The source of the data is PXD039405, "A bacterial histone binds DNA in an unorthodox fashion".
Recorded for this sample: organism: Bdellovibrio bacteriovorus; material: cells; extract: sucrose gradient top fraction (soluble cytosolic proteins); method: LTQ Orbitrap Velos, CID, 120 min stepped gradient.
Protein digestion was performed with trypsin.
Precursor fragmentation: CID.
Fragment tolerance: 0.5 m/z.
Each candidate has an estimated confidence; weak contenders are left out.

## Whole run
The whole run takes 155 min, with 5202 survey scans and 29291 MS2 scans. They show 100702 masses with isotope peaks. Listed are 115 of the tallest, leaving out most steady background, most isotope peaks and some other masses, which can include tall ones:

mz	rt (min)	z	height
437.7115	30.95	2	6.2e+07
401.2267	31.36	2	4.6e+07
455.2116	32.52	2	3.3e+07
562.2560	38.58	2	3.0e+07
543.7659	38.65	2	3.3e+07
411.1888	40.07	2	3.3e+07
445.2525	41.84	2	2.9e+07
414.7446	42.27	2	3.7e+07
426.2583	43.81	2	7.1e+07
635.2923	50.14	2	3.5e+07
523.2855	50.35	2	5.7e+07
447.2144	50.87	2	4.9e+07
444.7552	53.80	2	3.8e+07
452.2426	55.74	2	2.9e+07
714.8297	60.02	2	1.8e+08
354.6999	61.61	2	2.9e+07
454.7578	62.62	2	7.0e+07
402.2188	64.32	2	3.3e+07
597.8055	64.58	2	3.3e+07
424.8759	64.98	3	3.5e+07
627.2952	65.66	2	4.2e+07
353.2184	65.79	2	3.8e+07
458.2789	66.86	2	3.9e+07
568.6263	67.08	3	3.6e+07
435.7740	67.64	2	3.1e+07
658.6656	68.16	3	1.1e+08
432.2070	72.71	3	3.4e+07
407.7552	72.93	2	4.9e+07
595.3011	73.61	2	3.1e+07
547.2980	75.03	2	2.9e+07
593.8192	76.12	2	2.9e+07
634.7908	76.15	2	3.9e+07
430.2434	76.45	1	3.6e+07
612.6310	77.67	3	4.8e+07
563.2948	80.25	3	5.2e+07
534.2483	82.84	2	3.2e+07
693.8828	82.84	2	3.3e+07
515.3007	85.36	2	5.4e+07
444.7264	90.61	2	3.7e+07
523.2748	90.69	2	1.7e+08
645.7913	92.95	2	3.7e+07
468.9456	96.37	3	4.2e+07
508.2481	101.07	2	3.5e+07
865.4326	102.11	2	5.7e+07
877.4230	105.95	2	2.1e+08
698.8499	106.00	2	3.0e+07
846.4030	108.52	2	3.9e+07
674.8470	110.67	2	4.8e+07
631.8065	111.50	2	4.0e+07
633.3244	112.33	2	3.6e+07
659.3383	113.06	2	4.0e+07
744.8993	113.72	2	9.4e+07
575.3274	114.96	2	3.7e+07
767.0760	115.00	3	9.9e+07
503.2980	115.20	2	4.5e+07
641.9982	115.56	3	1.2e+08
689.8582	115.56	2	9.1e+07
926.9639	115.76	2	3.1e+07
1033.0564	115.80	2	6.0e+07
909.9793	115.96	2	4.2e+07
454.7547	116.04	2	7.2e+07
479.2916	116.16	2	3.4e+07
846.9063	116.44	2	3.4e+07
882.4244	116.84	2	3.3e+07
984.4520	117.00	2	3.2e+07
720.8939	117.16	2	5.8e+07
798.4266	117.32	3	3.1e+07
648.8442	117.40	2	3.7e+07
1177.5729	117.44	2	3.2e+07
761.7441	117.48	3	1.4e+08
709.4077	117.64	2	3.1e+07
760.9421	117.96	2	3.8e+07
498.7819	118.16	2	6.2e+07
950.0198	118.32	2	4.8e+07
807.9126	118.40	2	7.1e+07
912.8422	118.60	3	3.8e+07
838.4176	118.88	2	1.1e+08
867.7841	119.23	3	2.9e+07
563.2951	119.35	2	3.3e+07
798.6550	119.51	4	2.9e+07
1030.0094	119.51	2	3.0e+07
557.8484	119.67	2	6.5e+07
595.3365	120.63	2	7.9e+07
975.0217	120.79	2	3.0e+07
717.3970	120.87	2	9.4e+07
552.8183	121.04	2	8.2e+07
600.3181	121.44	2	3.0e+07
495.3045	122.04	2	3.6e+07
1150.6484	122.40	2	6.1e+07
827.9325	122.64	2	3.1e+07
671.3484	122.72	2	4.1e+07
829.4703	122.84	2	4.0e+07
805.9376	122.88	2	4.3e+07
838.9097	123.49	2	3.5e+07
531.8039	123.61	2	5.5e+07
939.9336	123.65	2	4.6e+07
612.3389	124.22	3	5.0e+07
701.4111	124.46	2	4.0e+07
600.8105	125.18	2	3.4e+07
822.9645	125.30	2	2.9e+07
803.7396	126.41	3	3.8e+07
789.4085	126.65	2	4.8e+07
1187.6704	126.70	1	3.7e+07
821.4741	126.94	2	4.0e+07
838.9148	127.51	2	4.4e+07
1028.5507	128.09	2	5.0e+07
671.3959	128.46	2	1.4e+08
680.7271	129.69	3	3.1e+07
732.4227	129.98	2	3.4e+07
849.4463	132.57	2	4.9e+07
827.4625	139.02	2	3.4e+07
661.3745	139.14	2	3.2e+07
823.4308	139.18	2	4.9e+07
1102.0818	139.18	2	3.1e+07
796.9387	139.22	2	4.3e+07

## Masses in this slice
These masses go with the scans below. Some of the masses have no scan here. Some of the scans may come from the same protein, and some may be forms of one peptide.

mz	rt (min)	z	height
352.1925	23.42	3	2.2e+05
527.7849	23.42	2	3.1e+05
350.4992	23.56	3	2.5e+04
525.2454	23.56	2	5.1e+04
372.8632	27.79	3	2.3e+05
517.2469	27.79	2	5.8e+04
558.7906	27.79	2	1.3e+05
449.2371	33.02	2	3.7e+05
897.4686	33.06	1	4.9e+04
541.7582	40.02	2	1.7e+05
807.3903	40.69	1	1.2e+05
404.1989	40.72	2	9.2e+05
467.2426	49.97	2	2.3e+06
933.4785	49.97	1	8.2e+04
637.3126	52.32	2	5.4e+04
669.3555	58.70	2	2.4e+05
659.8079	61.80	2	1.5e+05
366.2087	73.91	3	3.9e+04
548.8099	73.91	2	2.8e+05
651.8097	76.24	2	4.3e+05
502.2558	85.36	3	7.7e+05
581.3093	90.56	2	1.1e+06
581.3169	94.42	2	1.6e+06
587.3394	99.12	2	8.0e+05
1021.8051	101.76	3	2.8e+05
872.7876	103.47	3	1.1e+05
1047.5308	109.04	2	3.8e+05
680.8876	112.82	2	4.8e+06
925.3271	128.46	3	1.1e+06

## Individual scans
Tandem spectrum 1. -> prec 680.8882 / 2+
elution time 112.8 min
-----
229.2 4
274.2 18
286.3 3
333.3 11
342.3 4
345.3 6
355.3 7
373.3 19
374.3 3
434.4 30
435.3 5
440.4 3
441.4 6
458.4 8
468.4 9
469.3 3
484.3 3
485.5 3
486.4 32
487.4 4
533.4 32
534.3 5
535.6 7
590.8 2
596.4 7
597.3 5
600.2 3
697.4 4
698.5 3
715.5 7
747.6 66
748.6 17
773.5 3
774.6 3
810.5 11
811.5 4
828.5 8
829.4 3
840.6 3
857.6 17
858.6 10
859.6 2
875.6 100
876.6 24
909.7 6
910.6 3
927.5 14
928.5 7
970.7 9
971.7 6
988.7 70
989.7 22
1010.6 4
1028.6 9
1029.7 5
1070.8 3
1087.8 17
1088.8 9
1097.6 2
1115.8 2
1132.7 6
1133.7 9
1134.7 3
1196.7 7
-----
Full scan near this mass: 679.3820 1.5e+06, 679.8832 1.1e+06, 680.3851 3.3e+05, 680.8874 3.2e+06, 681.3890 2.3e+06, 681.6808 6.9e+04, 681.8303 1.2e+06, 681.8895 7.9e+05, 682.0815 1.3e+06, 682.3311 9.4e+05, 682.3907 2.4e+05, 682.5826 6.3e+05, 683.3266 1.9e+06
Fragment annotation: 333.3 y3 +SVK; 434.4 y4 +T; 533.4 y5 +V; 747.6 y7 +TI; 875.6 y8 +Q; 988.7 y9 +L; 1087.8 y10 +V; 274.2 b3 +SGE; 373.3 b4 +V; 486.4 b5 +L; 715.5 b7 +QT; 828.5 b8 +I; 927.5 b9 +V; 1028.6 b10 +T; 1115.8 b11 +S; 229.2 y2-NH3; 857.6 y8-H2O; 970.7 y9-H2O; 1070.8 y10-NH3; 355.3 b4-H2O; 468.4 b5-H2O; 596.4 b6-H2O; 697.4 b7-H2O; 810.5 b8-H2O; 909.7 b9-H2O; 1010.6 b10-H2O; 1097.6 b11-H2O; 1196.7 b12-H2O; 345.3 a4; 458.4 a5; 435.3 y4 isotope; 487.4 b5 isotope; 534.3 y5 isotope; 748.6 y7 isotope; 829.4 b8 isotope; 876.6 y8 isotope; 928.5 b9 isotope; 989.7 y9 isotope; 1029.7 b10 isotope; 1088.8 y10 isotope
Proposed peptides:
* SGEVLQTIVTSVK [0.99]
Protein: Chemotaxis protein (B9G79_09725, A0A1Z3N8P6)

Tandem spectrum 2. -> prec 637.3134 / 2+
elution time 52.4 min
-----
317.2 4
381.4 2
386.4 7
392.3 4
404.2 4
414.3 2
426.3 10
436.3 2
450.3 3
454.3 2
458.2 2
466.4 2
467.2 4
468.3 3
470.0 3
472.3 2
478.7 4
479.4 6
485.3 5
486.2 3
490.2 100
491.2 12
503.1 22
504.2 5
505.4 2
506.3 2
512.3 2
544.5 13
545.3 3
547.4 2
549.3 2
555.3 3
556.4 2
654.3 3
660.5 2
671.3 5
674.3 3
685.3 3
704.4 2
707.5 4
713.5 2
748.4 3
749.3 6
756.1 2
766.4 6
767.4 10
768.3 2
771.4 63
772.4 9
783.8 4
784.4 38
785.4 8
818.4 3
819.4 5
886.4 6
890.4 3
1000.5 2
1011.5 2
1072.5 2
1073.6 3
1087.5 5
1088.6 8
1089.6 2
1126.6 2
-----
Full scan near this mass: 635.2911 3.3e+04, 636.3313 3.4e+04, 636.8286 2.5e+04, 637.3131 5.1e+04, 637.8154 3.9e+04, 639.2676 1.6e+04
Fragment annotation: 490.2 y4; 674.3 y6 +AL; 771.4 y7 +P; 886.4 y8 +D; 1000.5 y9 +N; 1087.5 y10 +S; 544.5 y10^2; 503.1 b5; 671.3 b7 +PA; 784.4 b8 +L; 472.3 y4-H2O; 654.3 b7-NH3; 766.4 b8-H2O; 767.4 b8-NH3; 491.2 y4 isotope; 504.2 b5 isotope; 768.3 b8-NH3 isotope; 772.4 y7 isotope; 785.4 b8 isotope
Proposed peptides:
* VSSNDPALPAM[+15.9949]R [0.99]
Protein: Putative fibronectin type III domain protein (Bd2866, Q6MJB5)

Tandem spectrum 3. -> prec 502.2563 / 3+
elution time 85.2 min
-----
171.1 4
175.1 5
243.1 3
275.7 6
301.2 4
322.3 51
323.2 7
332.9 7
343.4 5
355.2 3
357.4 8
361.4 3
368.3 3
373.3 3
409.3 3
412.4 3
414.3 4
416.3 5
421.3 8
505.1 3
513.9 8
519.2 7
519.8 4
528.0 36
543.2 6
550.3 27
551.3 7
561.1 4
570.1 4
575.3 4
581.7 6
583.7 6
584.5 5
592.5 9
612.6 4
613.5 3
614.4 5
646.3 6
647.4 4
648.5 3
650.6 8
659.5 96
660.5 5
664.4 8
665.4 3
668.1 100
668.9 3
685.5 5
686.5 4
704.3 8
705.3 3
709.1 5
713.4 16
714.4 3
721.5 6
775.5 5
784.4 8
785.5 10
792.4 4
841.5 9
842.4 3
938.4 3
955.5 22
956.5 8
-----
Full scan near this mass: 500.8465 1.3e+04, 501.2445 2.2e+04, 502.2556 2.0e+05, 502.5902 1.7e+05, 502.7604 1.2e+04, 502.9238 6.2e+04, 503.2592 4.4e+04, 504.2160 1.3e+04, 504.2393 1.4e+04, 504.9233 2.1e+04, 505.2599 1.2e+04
Fragment annotation: 175.1 y1 +R; 322.3 y2 +F; 550.3 y4 +VE; 664.4 y5 +N; 721.5 y6 +G; 361.4 y6^2; 792.4 y7 +A; 668.1 y11^2; 171.1 b2 +AV; 713.4 b6; 357.4 b6^2; 784.4 b7 +A; 841.5 b8 +G; 421.3 b8^2; 955.5 b9 +N; 528.0 b10^2 +V; 592.5 b11^2 +E; 646.3 y5-H2O; 704.3 y6-NH3; 551.3 y4 isotope; 665.4 y5 isotope; 705.3 y6-NH3 isotope; 714.4 b6 isotope; 842.4 b8 isotope; 956.5 b9 isotope
Proposed peptides:
* AVYHLEAGNVEFR [0.99]
Protein: carbonic anhydrase (Bd1735, Q6MMA1)

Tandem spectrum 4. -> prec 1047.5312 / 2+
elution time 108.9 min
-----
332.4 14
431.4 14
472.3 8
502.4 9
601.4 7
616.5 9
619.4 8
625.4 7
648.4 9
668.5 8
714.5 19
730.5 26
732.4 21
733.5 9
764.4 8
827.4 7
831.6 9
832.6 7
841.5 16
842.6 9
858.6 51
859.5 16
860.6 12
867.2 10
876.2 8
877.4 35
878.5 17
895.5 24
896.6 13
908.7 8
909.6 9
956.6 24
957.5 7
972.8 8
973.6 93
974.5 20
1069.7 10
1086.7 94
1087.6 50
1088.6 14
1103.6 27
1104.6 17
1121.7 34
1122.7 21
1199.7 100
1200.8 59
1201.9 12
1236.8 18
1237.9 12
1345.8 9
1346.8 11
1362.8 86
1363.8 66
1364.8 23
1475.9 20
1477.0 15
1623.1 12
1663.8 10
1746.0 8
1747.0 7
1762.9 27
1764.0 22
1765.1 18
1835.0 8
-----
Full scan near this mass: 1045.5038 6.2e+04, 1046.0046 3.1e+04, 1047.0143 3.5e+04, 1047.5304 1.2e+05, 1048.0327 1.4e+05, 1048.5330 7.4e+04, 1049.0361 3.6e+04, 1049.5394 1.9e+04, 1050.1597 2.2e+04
Fragment annotation: 332.4 y3 +ANK; 431.4 y4 +V; 502.4 y5 +A; 616.5 y6 +N; 730.5 y7 +N; 858.6 y8 +Q; 973.6 y9 +D; 1086.7 y10 +L; 1199.7 y11 +L; 1362.8 y12 +Y; 1475.9 y13 +I; 1623.1 y14 +M[+15.9949]; 876.2 y15^2 +Q; 472.3 b4; 619.4 b5 +M[+15.9949]; 732.4 b6 +I; 895.5 b7 +Y; 1121.7 b9 +LL; 1236.8 b10 +D; 1364.8 b11 +Q; 1663.8 b14 +NNA; 1762.9 b15 +V; 841.5 y8-NH3; 956.6 y9-NH3; 1069.7 y10-NH3; 1345.8 y12-NH3; 867.2 y15-H2O^2; 601.4 b5-H2O; 714.5 b6-H2O; 877.4 b7-H2O; 1103.6 b9-H2O; 1346.8 b11-H2O; 1746.0 b15-NH3; 733.5 b6 isotope; 842.6 y8-NH3 isotope; 859.5 y8 isotope; 896.6 b7 isotope; 957.5 y9-NH3 isotope; 974.5 y9 isotope; 1087.6 y10 isotope; 1104.6 b9-H2O isotope; 1122.7 b9 isotope; 1200.8 y11 isotope; 1237.9 b10 isotope; 1363.8 y12 isotope; 1477.0 y13 isotope; 1747.0 b15-NH3 isotope; 1764.0 b15 isotope
Proposed peptides:
* LTEQM[+15.9949]IYLLDQNNAVANK [0.99]
Protein: Chemotaxis protein (B9G79_09725, A0A1Z3N8P6)

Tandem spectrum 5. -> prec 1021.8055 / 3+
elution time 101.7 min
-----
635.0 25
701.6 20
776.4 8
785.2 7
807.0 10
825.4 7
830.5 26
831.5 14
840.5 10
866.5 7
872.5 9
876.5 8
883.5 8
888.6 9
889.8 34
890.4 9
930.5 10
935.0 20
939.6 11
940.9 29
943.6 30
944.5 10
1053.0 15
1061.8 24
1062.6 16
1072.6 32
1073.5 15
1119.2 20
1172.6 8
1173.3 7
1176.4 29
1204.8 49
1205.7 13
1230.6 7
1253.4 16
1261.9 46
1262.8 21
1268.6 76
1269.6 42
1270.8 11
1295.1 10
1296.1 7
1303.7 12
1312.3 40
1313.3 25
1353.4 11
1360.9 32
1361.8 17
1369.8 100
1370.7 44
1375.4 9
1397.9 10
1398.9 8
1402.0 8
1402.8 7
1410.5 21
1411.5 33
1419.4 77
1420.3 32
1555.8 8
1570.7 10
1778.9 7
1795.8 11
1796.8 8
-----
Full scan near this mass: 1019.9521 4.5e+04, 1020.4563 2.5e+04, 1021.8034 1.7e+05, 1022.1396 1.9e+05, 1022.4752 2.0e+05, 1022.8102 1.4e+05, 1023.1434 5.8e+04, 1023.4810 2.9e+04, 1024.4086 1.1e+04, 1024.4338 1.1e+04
Fragment annotation: 701.6 y7; 830.5 y8 +E; 943.6 y9 +I; 1072.6 y10 +E; 1268.6 y12 +PV; 635.0 y12^2; 1397.9 y13 +E; 1555.8 y15 +GT; 1119.2 y21^2; 1176.4 y22^2 +N; 1204.8 y23^2 +G; 1261.9 y24^2 +N; 1312.3 y25^2 +T; 1369.8 y26^2 +D; 1419.4 y27^2 +V; 1795.8 b17; 1375.4 b26^2; 1778.9 b17-NH3; 1173.3 b22-H2O^2; 1402.0 b27-H2O^2; 831.5 y8 isotope; 944.5 y9 isotope; 1073.5 y10 isotope; 1269.6 y12 isotope; 1398.9 y13 isotope; 1796.8 b17 isotope
Proposed peptides:
* LLVDTNGNNGEDHEGTEPVEIEAEDAAPK [0.99]
Protein: Protein RecA (recA, P62212)

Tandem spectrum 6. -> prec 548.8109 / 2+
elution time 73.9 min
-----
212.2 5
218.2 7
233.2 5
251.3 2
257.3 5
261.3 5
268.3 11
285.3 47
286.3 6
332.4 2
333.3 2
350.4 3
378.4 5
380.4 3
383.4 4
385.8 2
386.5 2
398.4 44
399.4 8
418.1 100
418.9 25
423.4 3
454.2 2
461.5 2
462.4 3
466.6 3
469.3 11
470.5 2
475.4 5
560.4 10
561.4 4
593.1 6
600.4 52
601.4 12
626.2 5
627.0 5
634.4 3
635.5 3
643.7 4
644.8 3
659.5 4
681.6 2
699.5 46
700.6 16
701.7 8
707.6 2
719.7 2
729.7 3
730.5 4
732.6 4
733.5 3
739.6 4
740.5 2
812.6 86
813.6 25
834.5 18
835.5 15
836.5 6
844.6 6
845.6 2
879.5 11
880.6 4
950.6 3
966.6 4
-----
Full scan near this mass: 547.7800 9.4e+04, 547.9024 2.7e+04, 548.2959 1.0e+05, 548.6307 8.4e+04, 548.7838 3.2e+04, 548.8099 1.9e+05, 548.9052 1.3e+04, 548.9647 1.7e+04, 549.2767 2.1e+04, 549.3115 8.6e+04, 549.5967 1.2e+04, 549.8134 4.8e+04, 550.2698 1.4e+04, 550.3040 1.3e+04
Fragment annotation: 218.2 y2 +AK; 600.4 y6; 699.5 y7 +V; 812.6 y8 +L; 285.3 b2 +FH; 398.4 b3 +L; 879.5 b8; 950.6 b9 +A; 681.6 y7-H2O; 257.3 a2; 469.3 a4; 399.4 b3 isotope; 601.4 y6 isotope; 700.6 y7 isotope; 813.6 y8 isotope; 880.6 b8 isotope
Proposed peptides:
* FHLVPAVDAK [0.98]
Protein: Phosphonates-binding protein (phnD, Q6MIP6)

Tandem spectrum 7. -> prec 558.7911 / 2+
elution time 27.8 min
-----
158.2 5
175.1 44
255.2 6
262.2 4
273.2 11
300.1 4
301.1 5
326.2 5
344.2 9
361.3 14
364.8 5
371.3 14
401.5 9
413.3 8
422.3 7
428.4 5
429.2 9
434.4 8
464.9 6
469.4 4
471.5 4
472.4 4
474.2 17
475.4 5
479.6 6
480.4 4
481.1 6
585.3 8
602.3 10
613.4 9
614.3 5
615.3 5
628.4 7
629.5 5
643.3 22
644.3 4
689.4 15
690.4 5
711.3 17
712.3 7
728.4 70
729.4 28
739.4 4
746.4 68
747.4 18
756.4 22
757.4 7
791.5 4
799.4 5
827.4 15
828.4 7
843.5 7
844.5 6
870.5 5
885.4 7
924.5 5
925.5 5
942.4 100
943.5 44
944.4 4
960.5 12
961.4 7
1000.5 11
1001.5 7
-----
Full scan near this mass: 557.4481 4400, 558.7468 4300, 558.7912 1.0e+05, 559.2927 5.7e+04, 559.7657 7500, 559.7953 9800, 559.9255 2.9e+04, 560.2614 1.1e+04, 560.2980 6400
Fragment annotation: 175.1 y1 +R; 361.3 y3 +AD; 474.2 y4 +I; 602.3 y5 +Q; 689.4 y6 +S; 746.4 y7 +G; 371.3 b3 +VDR; 428.4 b4 +G; 643.3 b6 +SQ; 756.4 b7 +I; 827.4 b8 +A; 942.4 b9 +D; 158.2 y1-NH3; 273.2 y2-NH3; 344.2 y3-NH3; 585.3 y5-NH3; 885.4 y8-NH3; 1000.5 y9-NH3; 739.4 b7-NH3; 924.5 b9-H2O; 799.4 a8; 728.4 a7 or y7-H2O; 475.4 y4 isotope; 644.3 b6 isotope; 690.4 y6 isotope; 747.4 y7 isotope; 757.4 b7 isotope; 828.4 b8 isotope; 943.5 b9 isotope; 1001.5 y9-NH3 isotope
Proposed peptides:
* VDRGSQIADR [0.99]
Protein: Chemotaxis protein (B9G79_09725, A0A1Z3N8P6)

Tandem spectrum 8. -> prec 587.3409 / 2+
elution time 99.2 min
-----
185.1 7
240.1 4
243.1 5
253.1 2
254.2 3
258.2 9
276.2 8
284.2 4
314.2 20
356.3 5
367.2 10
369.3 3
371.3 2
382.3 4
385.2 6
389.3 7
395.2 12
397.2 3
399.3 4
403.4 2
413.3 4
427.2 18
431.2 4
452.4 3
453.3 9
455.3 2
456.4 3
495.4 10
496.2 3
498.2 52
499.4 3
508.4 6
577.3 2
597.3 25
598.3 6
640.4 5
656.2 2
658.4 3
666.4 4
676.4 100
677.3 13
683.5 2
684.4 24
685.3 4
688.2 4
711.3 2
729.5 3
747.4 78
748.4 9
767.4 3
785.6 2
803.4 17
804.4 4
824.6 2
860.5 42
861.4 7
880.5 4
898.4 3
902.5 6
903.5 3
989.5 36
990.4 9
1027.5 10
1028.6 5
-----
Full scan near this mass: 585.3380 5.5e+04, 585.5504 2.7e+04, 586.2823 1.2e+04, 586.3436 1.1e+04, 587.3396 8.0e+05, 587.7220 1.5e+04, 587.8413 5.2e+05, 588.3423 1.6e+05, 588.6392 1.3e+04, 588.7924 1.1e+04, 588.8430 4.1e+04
Fragment annotation: 276.2 y2 +EK; 389.3 y3 +I; 577.3 y5 +ST; 676.4 y6 +V; 747.4 y7 +A; 860.5 y8 +L; 989.5 y9 +E; 495.4 y9^2; 185.1 b2 +AL; 314.2 b3 +E; 427.2 b4 +L; 498.2 b5 +A; 597.3 b6 +V; 684.4 b7 +S; 785.6 b8 +T; 898.4 b9 +I; 1027.5 b10 +E; 258.2 y2-H2O; 371.3 y3-H2O; 658.4 y6-H2O; 729.5 y7-H2O; 666.4 b7-H2O; 767.4 b8-H2O; 880.5 b9-H2O; 399.3 a4; 499.4 b5 isotope; 598.3 b6 isotope; 677.3 y6 isotope; 685.3 b7 isotope; 748.4 y7 isotope; 861.4 y8 isotope; 990.4 y9 isotope; 1028.6 b10 isotope
Proposed peptides:
* ALELAVSTIEK [0.99]
Protein: Protein RecA (recA, P62212)

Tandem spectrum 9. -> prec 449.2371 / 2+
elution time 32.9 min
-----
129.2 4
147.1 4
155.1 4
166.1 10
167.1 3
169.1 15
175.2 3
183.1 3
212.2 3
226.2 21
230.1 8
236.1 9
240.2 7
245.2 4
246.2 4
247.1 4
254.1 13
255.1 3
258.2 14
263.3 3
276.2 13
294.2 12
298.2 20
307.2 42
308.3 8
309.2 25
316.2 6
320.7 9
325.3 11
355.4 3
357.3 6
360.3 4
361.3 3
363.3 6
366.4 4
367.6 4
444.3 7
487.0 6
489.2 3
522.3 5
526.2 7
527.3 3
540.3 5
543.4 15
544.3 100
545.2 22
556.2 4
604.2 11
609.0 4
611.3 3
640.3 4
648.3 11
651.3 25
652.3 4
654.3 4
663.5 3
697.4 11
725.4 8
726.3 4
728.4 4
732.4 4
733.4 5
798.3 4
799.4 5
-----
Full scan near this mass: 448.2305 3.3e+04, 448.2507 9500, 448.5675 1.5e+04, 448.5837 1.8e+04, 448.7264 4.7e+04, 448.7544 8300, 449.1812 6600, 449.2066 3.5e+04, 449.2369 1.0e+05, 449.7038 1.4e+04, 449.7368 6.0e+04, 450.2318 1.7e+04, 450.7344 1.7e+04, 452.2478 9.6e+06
Fragment annotation: 147.1 y1 +K; 276.2 y2 +E; 444.3 y4 +PA; 543.4 y5 +V; 640.3 y6 +P; 320.7 y6^2; 697.4 y7 +G; 258.2 b3 +EAG; 355.4 b4 +P; 129.2 y1-H2O; 183.1 b2-H2O; 240.2 b3-H2O; 604.2 b7-H2O; 733.4 b8-H2O; 230.1 a3
Proposed peptides:
* EAGPVPAEK [0.99]
Protein: carbonic anhydrase (Bd1735, Q6MMA1)

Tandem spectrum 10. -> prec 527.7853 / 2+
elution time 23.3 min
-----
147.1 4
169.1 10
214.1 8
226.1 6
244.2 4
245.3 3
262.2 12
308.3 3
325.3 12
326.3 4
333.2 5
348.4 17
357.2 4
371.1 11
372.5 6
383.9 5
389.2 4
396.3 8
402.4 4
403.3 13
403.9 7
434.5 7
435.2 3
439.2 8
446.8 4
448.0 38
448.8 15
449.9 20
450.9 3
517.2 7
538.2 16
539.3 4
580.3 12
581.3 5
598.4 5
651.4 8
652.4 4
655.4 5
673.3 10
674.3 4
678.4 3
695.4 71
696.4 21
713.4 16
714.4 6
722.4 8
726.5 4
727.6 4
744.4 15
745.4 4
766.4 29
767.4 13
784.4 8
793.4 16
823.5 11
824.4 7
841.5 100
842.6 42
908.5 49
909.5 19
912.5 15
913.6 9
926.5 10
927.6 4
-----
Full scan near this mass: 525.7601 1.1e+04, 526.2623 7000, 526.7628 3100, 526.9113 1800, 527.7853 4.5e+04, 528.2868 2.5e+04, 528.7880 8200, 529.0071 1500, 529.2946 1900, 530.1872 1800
Fragment annotation: 147.1 y1 +K; 262.2 y2 +D; 333.2 y3 +A; 517.2 y5 +PS; 673.3 y6 +R; 744.4 y7 +A; 841.5 y8 +P; 912.5 y9 +A; 214.1 b3 +AAA; 538.2 b6 +PAR; 722.4 b8 +PS; 793.4 b9 +A; 908.5 b10 +D; 244.2 y2-H2O; 403.3 y4-NH3; 655.4 y6-H2O; 726.5 y7-H2O; 823.5 y8-H2O; 448.0 y9-H2O^2; 539.3 b6 isotope; 674.3 y6 isotope; 745.4 y7 isotope; 842.6 y8 isotope; 909.5 b10 isotope; 913.6 y9 isotope
Proposed peptides:
* AAAPARPSADK [0.99]
Protein: Chemotaxis protein (B9G79_09725, A0A1Z3N8P6)

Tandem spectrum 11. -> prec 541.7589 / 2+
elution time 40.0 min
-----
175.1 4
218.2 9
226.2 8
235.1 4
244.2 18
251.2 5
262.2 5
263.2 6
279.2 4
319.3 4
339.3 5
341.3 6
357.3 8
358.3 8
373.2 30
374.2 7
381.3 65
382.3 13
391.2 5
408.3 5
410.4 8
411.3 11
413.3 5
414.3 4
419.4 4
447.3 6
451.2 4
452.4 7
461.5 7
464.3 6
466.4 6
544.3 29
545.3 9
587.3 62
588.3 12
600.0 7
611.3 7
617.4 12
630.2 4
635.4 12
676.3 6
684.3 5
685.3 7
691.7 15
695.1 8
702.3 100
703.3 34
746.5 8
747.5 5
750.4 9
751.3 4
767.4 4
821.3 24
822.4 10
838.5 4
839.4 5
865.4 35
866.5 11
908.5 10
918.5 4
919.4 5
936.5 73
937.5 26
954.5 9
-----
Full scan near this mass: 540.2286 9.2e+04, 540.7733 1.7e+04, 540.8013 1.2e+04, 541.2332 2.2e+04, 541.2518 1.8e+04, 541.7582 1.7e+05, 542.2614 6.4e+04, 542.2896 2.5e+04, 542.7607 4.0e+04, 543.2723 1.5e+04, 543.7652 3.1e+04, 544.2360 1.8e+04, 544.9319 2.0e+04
Fragment annotation: 218.2 y2 +AK; 381.3 y3 +Y; 611.3 y5 +DD; 767.4 y6 +R; 587.3 b5; 702.3 b6 +D; 865.4 b7 +Y; 936.5 b8 +A; 750.4 y6-NH3; 684.3 b6-H2O; 685.3 b6-NH3; 918.5 b8-H2O; 919.4 b8-NH3; 175.1 a2; 908.5 a8; 382.3 y3 isotope; 588.3 b5 isotope; 703.3 b6 isotope; 751.3 y6-NH3 isotope; 866.5 b7 isotope; 937.5 b8 isotope
Proposed peptides:
* DSLRDDYAK [0.98]
Protein: DNA-directed RNA polymerase subunit alpha (rpoA, Q6MJ36)

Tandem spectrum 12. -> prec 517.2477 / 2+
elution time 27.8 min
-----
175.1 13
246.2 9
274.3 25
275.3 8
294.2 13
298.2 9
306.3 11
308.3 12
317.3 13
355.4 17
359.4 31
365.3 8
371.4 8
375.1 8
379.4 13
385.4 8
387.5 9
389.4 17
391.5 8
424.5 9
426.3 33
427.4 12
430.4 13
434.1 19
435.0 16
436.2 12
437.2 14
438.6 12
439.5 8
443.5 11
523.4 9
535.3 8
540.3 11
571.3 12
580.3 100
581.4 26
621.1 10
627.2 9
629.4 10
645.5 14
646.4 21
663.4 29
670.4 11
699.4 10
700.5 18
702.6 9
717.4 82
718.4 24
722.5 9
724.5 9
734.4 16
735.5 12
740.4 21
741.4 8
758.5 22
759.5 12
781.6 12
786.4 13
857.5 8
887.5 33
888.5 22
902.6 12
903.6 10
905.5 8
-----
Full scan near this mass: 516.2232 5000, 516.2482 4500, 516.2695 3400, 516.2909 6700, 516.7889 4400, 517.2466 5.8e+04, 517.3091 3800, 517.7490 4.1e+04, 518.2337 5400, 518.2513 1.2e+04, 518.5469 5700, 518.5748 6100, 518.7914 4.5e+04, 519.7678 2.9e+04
Fragment annotation: 294.2 y2 +FK; 365.3 y3 +A; 523.4 y5 +GT; 580.3 y6 +G; 717.4 y7 +H; 359.4 y7^2; 902.6 y9 +GQ; 317.3 b3 +MGQ; 740.4 b8; 887.5 b9 +F; 699.4 y7-H2O; 437.2 b4-NH3; 426.3 a4; 581.4 y6 isotope; 718.4 y7 isotope; 741.4 b8 isotope; 888.5 b9 isotope
Proposed peptides:
* MGQHGGTAFK [0.99]
Protein: Putative fibronectin type III domain protein (Bd2866, Q6MJB5)

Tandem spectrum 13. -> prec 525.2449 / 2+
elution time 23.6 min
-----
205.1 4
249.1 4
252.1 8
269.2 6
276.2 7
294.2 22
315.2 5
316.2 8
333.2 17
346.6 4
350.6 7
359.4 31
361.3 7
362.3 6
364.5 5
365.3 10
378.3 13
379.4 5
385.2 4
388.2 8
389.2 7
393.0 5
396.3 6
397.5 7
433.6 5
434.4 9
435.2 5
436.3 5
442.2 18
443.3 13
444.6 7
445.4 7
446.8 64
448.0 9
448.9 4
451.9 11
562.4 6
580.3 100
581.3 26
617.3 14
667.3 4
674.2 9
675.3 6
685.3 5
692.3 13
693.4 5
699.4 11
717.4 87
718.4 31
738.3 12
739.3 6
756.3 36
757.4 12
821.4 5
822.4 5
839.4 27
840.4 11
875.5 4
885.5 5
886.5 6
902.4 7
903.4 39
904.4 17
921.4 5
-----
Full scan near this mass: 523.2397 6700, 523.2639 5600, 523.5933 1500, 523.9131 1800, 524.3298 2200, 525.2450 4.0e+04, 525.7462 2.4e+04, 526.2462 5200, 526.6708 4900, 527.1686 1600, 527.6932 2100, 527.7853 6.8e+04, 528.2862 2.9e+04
Compared with scan 12, the neutral mass is about 15.99 Da heavier. Shared peaks include scan 12's y2, y3, y6, y7, y7^2 and y9. Moved by the same mass: that scan's b3 to 333.2, b8 to 756.3, b9 to 903.4.
Fragment annotation: 294.2 y2 +FK; 365.3 y3 +A; 580.3 y6 +GGT; 717.4 y7 +H; 359.4 y7^2; 902.4 y9 +GQ; 451.9 y9^2; 205.1 b2 +M[+15.9949]G; 333.2 b3 +Q; 685.3 b7; 756.3 b8 +A; 903.4 b9 +F; 276.2 y2-H2O; 562.4 y6-H2O; 699.4 y7-H2O; 315.2 b3-H2O; 316.2 b3-NH3; 667.3 b7-H2O; 738.3 b8-H2O; 442.2 a4; 581.3 y6 isotope; 718.4 y7 isotope; 757.4 b8 isotope; 904.4 b9 isotope
Proposed peptides:
* M[+15.9949]GQHGGTAFK [0.99]
Protein: Putative fibronectin type III domain protein (Bd2866, Q6MJB5)

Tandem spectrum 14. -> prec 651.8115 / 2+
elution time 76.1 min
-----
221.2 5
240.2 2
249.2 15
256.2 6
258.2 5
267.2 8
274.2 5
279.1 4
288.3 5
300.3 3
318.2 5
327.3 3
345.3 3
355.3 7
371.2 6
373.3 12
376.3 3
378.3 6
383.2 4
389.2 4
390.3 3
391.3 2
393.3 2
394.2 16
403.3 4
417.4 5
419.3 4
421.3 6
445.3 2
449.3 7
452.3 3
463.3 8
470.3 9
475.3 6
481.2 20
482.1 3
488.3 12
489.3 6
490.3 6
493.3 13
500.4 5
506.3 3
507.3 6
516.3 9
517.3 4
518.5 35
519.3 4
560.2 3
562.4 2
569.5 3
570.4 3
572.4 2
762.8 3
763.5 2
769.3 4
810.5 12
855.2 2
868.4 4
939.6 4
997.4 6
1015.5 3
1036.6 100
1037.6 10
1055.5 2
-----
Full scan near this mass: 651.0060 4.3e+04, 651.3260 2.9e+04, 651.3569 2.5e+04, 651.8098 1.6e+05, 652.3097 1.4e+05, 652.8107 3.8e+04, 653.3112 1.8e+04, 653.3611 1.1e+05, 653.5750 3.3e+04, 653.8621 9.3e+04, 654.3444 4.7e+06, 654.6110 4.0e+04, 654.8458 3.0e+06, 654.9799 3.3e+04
Fragment annotation: 288.3 y2 +LR; 417.4 y3 +E; 516.3 y4 +V; 810.5 y6 +YM; 939.6 y7 +E; 470.3 y7^2; 1036.6 y8 +P; 518.5 y8^2; 267.2 b2 +EH; 493.3 b4 +PE; 394.2 b6^2 +YM; 1015.5 b8 +VE; 249.2 b2-H2O; 475.3 b4-H2O; 769.3 b6-H2O; 868.4 b7-H2O; 997.4 b8-H2O; 1037.6 y8 isotope
Proposed peptides:
* EHPEYMVELR [0.99]
Protein: Protein RecA (recA, P62212)

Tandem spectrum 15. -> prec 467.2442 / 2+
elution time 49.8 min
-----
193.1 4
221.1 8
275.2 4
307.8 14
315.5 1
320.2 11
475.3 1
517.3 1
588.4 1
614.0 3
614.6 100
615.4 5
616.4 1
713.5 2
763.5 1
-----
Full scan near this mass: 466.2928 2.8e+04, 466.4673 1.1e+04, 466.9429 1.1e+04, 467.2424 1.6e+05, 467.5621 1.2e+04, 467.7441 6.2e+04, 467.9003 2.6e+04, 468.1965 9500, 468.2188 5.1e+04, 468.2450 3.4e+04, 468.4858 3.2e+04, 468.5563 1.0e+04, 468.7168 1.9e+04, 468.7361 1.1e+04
Fragment annotation: 517.3 y4; 307.8 y5^2 +P; 713.5 y6 +V; 221.1 b2 +GY; 320.2 b3 +V; 193.1 a2
Proposed peptides:
* GYVPVENR [0.90]
Protein: DNA-directed RNA polymerase subunit alpha (rpoA, Q6MJ36)

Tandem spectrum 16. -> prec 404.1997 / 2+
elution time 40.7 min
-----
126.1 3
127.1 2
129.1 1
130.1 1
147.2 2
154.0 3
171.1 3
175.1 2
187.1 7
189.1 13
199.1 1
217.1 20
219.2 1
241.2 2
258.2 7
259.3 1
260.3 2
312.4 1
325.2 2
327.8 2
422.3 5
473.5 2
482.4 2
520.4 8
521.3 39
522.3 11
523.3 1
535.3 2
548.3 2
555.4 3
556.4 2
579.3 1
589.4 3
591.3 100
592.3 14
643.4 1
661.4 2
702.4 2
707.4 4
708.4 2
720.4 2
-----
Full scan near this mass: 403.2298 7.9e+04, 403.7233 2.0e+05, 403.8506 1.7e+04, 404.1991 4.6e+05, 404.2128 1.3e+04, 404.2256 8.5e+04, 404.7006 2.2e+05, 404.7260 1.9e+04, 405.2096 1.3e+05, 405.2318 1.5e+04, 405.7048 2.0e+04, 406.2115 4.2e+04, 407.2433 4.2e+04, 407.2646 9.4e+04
Fragment annotation: 147.2 y1 +K; 260.3 y2 +L; 520.4 y4 +EM; 591.3 y5 +A; 217.1 b2 +SE; 702.4 y6-H2O; 189.1 a2; 592.3 y5 isotope
Proposed peptides:
* SEAEMLK [0.99]
Protein: DNA-directed RNA polymerase subunit alpha (rpoA, Q6MJ36)

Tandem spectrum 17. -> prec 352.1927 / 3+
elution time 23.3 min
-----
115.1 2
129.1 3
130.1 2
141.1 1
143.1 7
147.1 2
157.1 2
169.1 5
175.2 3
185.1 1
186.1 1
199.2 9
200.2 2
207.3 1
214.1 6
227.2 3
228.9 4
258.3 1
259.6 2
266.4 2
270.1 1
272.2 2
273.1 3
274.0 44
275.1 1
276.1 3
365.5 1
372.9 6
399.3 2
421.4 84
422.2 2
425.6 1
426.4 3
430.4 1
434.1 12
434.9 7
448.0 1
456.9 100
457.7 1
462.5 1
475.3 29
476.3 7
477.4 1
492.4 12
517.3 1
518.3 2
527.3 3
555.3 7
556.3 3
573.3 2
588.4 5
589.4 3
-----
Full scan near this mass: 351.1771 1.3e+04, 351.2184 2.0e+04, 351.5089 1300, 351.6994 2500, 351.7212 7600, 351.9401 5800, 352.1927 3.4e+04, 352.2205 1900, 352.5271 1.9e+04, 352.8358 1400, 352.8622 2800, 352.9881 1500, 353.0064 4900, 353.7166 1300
Fragment annotation: 372.9 y7^2; 421.4 y8^2 +P; 456.9 y9^2 +A; 492.4 y10^2 +A; 143.1 b2 +AA; 214.1 b3 +A; 129.1 y1-H2O; 115.1 a2
Proposed peptides:
* AAAPARPSADK [0.99]
Protein: Chemotaxis protein (B9G79_09725, A0A1Z3N8P6)

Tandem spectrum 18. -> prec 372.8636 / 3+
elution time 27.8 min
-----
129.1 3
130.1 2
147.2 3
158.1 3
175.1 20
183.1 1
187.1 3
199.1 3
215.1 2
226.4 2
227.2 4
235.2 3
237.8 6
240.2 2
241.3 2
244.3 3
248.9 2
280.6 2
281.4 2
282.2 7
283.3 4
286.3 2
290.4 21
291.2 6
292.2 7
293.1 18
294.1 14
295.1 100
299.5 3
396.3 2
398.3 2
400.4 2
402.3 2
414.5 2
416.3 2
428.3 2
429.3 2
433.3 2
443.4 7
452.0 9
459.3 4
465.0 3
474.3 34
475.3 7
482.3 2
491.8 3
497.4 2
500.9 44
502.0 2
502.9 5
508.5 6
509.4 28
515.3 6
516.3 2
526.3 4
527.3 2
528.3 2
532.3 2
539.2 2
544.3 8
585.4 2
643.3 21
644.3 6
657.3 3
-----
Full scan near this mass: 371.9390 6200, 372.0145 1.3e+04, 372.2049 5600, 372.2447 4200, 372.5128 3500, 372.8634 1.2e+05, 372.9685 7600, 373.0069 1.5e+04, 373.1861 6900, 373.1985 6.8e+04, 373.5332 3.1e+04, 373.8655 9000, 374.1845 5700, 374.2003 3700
Same neutral mass as scan 7, in a different charge state and at about the same time. The peaks in common include that scan's b4, b6, y1 and y4.
Fragment annotation: 175.1 y1 +R; 474.3 y4 +IAD; 452.0 y8^2; 509.4 y9^2 +D; 215.1 b2 +VD; 428.3 b4 +RG; 515.3 b5 +S; 643.3 b6 +Q; 158.1 y1-NH3; 187.1 a2; 293.1 y5-NH3^2 or y5-H2O^2; 475.3 y4 isotope; 516.3 b5 isotope; 644.3 b6 isotope
Proposed peptides:
* VDRGSQIADR [0.98]
Protein: Chemotaxis protein (B9G79_09725, A0A1Z3N8P6)

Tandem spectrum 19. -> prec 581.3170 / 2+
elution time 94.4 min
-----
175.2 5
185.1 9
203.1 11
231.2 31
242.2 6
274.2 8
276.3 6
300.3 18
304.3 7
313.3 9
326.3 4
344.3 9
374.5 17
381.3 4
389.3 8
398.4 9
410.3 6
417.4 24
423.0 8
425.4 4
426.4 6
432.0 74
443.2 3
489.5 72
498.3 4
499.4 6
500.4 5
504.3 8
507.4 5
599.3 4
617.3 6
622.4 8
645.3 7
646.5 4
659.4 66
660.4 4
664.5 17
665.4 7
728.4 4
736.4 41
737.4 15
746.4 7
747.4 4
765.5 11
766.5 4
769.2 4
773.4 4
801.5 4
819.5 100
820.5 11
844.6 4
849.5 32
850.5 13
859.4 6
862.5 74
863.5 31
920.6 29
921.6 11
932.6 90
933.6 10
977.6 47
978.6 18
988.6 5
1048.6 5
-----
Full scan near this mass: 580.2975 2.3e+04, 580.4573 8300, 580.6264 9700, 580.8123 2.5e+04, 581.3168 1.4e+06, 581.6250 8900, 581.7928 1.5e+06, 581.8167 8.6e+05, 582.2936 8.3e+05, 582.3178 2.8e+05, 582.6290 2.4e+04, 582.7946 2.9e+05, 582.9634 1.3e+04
Fragment annotation: 507.4 y4; 622.4 y5 +D; 736.4 y6 +N; 849.5 y7 +L; 425.4 y7^2; 920.6 y8 +A; 242.2 b3 +AGI; 313.3 b4 +A; 426.4 b5 +L; 489.5 y4-H2O; 398.4 a5; 737.4 y6 isotope; 850.5 y7 isotope; 921.6 y8 isotope
Proposed peptides:
* AGIALNDNFVK [0.70]
* something unlisted [0.30]
Protein: Glyceraldehyde-3-phosphate dehydrogenase A (gapA, P0A9B4, Escherichia coli), if the peptide is right

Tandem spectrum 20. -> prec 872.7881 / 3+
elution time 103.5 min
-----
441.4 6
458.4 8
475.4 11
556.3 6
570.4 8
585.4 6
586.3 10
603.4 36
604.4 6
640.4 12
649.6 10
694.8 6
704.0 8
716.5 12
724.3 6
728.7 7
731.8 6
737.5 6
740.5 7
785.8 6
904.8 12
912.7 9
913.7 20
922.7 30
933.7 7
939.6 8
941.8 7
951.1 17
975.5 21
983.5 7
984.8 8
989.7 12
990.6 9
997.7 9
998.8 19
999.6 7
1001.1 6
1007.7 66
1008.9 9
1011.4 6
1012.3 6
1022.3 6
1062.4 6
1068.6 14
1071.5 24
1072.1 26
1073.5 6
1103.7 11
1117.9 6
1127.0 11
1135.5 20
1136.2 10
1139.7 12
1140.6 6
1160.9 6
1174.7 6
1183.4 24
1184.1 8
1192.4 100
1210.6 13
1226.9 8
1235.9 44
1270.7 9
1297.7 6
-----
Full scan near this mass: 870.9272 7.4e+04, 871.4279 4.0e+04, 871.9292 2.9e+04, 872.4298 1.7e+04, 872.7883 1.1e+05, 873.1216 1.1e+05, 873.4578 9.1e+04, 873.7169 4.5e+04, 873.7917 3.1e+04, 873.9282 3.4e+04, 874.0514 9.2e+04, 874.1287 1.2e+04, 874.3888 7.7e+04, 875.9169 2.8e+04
Fragment annotation: 475.4 y4; 603.4 y5 +Q; 716.5 y6 +I; 975.5 y9 +TTG; 1103.7 y10 +Q; 704.0 y13^2 +SSE; 997.7 b9; 1068.6 b10 +A; 1139.7 b11 +A; 570.4 b11^2; 1210.6 b12 +A; 1297.7 b13 +S; 649.6 b13^2; 951.1 b19^2; 1007.7 b20^2 +I; 1071.5 b21^2 +Q; 1135.5 b22^2 +Q; 1192.4 b23^2 +I; 1235.9 b24^2 +S; 458.4 y4-NH3; 585.4 y5-H2O; 586.3 y5-NH3; 737.5 b7-H2O; 640.4 b13-H2O^2; 913.7 b18-H2O^2; 998.8 b20-H2O^2; 922.7 b18^2 or y18-H2O^2; 604.4 y5 isotope; 1140.6 b11 isotope
Proposed peptides:
* KVADLNNEIAAASSEQTTGIQQISK [0.99]
Protein: Chemotaxis protein (B9G79_09725, A0A1Z3N8P6)

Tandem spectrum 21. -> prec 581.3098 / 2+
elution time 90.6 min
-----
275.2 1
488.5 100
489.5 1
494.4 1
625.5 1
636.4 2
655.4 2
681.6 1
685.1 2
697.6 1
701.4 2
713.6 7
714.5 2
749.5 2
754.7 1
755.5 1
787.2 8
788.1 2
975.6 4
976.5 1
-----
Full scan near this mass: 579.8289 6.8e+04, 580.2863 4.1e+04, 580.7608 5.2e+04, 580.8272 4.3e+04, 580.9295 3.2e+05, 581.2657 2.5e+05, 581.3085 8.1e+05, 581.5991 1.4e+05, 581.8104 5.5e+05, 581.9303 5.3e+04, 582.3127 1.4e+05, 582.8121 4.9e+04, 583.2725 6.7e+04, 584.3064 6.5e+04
Fragment annotation: 275.2 y2 +QK; 636.4 y5 +VFD; 749.5 y6 +I; 975.6 y8 +PE; 488.5 y8^2; 625.5 b6; 976.5 y8 isotope
Proposed peptides:
* VSPEIVFDQK [0.99]
Protein: carbonic anhydrase (Bd1735, Q6MMA1)

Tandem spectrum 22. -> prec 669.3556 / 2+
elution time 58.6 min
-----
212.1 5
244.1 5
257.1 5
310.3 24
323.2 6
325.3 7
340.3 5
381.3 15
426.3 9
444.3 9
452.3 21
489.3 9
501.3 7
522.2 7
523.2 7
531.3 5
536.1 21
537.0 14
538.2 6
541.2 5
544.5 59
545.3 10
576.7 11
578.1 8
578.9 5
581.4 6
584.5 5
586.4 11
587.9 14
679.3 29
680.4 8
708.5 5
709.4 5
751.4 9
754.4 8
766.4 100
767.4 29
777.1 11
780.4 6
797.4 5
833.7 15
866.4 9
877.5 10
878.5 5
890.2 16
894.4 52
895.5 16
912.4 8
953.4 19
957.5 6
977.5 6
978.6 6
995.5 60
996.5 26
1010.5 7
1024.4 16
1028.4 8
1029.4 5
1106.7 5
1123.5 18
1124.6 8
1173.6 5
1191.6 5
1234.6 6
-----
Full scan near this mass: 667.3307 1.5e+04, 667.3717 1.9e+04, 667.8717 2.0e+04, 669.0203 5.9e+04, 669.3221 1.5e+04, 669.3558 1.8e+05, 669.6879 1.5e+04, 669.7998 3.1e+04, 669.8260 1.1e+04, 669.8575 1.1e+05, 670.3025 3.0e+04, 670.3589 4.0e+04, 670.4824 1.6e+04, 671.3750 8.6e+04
Fragment annotation: 310.3 y2 +YK; 381.3 y3 +A; 452.3 y4 +A; 679.3 y6 +LN; 340.3 y6^2; 766.4 y7 +S; 894.4 y8 +Q; 995.5 y9 +T; 1123.5 y10 +Q; 444.3 b4; 957.5 b9; 1028.4 b10 +A; 1191.6 b11 +Y; 877.5 y8-NH3; 977.5 y9-H2O; 489.3 y9-H2O^2; 325.3 b3-H2O; 426.3 b4-H2O; 754.4 b7-H2O; 1010.5 b10-H2O; 1173.6 b11-H2O; 680.4 y6 isotope; 767.4 y7 isotope; 878.5 y8-NH3 isotope; 895.5 y8 isotope; 996.5 y9 isotope; 1029.4 b10 isotope; 1124.6 y10 isotope
Proposed peptides:
* LTQTQSLNAAYK [0.99]
Protein: Putative fibronectin type III domain protein (Bd2866, Q6MJB5)

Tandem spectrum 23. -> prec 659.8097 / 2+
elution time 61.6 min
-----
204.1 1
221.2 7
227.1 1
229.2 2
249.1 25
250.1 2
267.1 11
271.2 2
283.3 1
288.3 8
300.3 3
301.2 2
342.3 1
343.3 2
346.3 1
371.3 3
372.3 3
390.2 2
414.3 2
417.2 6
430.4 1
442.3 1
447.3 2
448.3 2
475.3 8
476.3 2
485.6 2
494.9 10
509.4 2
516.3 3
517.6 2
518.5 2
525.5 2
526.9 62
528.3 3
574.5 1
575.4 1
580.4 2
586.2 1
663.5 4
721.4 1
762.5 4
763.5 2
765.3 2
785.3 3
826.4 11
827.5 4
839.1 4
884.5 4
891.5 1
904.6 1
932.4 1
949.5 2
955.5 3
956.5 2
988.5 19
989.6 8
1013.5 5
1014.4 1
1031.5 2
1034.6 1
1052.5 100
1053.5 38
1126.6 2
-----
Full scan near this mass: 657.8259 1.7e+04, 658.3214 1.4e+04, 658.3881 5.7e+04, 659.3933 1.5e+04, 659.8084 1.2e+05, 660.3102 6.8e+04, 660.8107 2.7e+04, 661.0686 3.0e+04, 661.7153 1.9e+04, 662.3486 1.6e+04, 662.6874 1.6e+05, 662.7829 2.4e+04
Compared with scan 14, the neutral mass is about 16.00 Da heavier. Shared peaks include that scan's b2, y2, y3 and y4. Moved by the same mass, divided by the ion's charge: scan 14's b8 to 1031.5, y6 to 826.4, y7 to 955.5, y8 to 1052.5, y8^2 to 526.9.
Fragment annotation: 288.3 y2 +LR; 417.2 y3 +E; 516.3 y4 +V; 663.5 y5 +M[+15.9949]; 826.4 y6 +Y; 955.5 y7 +E; 1052.5 y8 +P; 526.9 y8^2; 267.1 b2 +EH; 1031.5 b8; 249.1 b2-H2O; 475.3 b4-H2O; 785.3 b6-H2O; 884.5 b7-H2O; 1013.5 b8-H2O; 476.3 b4-H2O isotope; 827.5 y6 isotope; 956.5 y7 isotope; 1014.4 b8-H2O isotope; 1053.5 y8 isotope
Proposed peptides:
* EHPEYM[+15.9949]VELR [0.99]
Protein: Protein RecA (recA, P62212)

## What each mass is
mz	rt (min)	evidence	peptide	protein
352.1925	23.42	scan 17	AAAPARPSADK	Chemotaxis protein (A0A1Z3N8P6)
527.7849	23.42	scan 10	AAAPARPSADK	Chemotaxis protein (A0A1Z3N8P6)
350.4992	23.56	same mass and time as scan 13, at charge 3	M[+15.9949]GQHGGTAFK	Putative fibronectin type III domain protein (Q6MJB5)
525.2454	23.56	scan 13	M[+15.9949]GQHGGTAFK	Putative fibronectin type III domain protein (Q6MJB5)
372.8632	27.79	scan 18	VDRGSQIADR	Chemotaxis protein (A0A1Z3N8P6)
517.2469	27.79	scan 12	MGQHGGTAFK	Putative fibronectin type III domain protein (Q6MJB5)
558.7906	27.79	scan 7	VDRGSQIADR	Chemotaxis protein (A0A1Z3N8P6)
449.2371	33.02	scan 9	EAGPVPAEK	carbonic anhydrase (Q6MMA1)
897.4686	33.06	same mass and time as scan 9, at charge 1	EAGPVPAEK	carbonic anhydrase (Q6MMA1)
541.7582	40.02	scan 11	DSLRDDYAK	rpoA
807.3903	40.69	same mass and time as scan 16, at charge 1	SEAEMLK	rpoA
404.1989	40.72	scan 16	SEAEMLK	rpoA
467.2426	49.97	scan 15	GYVPVENR	rpoA
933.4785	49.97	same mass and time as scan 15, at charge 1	GYVPVENR	rpoA
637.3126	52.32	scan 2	VSSNDPALPAM[+15.9949]R	Putative fibronectin type III domain protein (Q6MJB5)
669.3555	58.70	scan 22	LTQTQSLNAAYK	Putative fibronectin type III domain protein (Q6MJB5)
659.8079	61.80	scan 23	EHPEYM[+15.9949]VELR	recA
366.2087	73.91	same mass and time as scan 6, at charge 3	FHLVPAVDAK	phnD
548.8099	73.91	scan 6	FHLVPAVDAK	phnD
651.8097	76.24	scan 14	EHPEYMVELR	recA
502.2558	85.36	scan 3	AVYHLEAGNVEFR	carbonic anhydrase (Q6MMA1)
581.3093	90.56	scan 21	VSPEIVFDQK	carbonic anhydrase (Q6MMA1)
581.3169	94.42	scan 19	AGIALNDNFVK (uncertain)	gapA, if the peptide is right
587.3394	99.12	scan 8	ALELAVSTIEK	recA
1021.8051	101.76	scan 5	LLVDTNGNNGEDHEGTEPVEIEAEDAAPK	recA
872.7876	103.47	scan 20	KVADLNNEIAAASSEQTTGIQQISK	Chemotaxis protein (A0A1Z3N8P6)
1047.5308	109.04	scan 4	LTEQM[+15.9949]IYLLDQNNAVANK	Chemotaxis protein (A0A1Z3N8P6)
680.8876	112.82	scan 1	SGEVLQTIVTSVK	Chemotaxis protein (A0A1Z3N8P6)
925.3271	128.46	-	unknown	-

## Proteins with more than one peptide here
- Scans 1, 4, 7, 10, 17, 18 and 20: 5 peptides of Chemotaxis protein (B9G79_09725, A0A1Z3N8P6). These scans cover residues 132-149, 391-438 and 494-504 of its 550 residues.
- Scans 2, 12, 13 and 22: 3 peptides of Putative fibronectin type III domain protein (Bd2866, Q6MJB5). These scans cover residues 32-43, 798-809 and 847-856 of its 1112 residues.
- Scans 3, 9 and 21: 3 peptides of carbonic anhydrase (Bd1735, Q6MMA1). These scans cover residues 143-151, 199-208 and 284-296 of its 296 residues.
- Scans 5, 8, 14 and 23: 3 peptides of Protein RecA (recA, P62212). These scans cover residues 17-27, 321-330 and 342-370 of its 377 residues.
- Scans 11, 15 and 16: 3 peptides of DNA-directed RNA polymerase subunit alpha (rpoA, Q6MJ36). These scans cover residues 23-31, 156-163 and 289-295 of its 343 residues.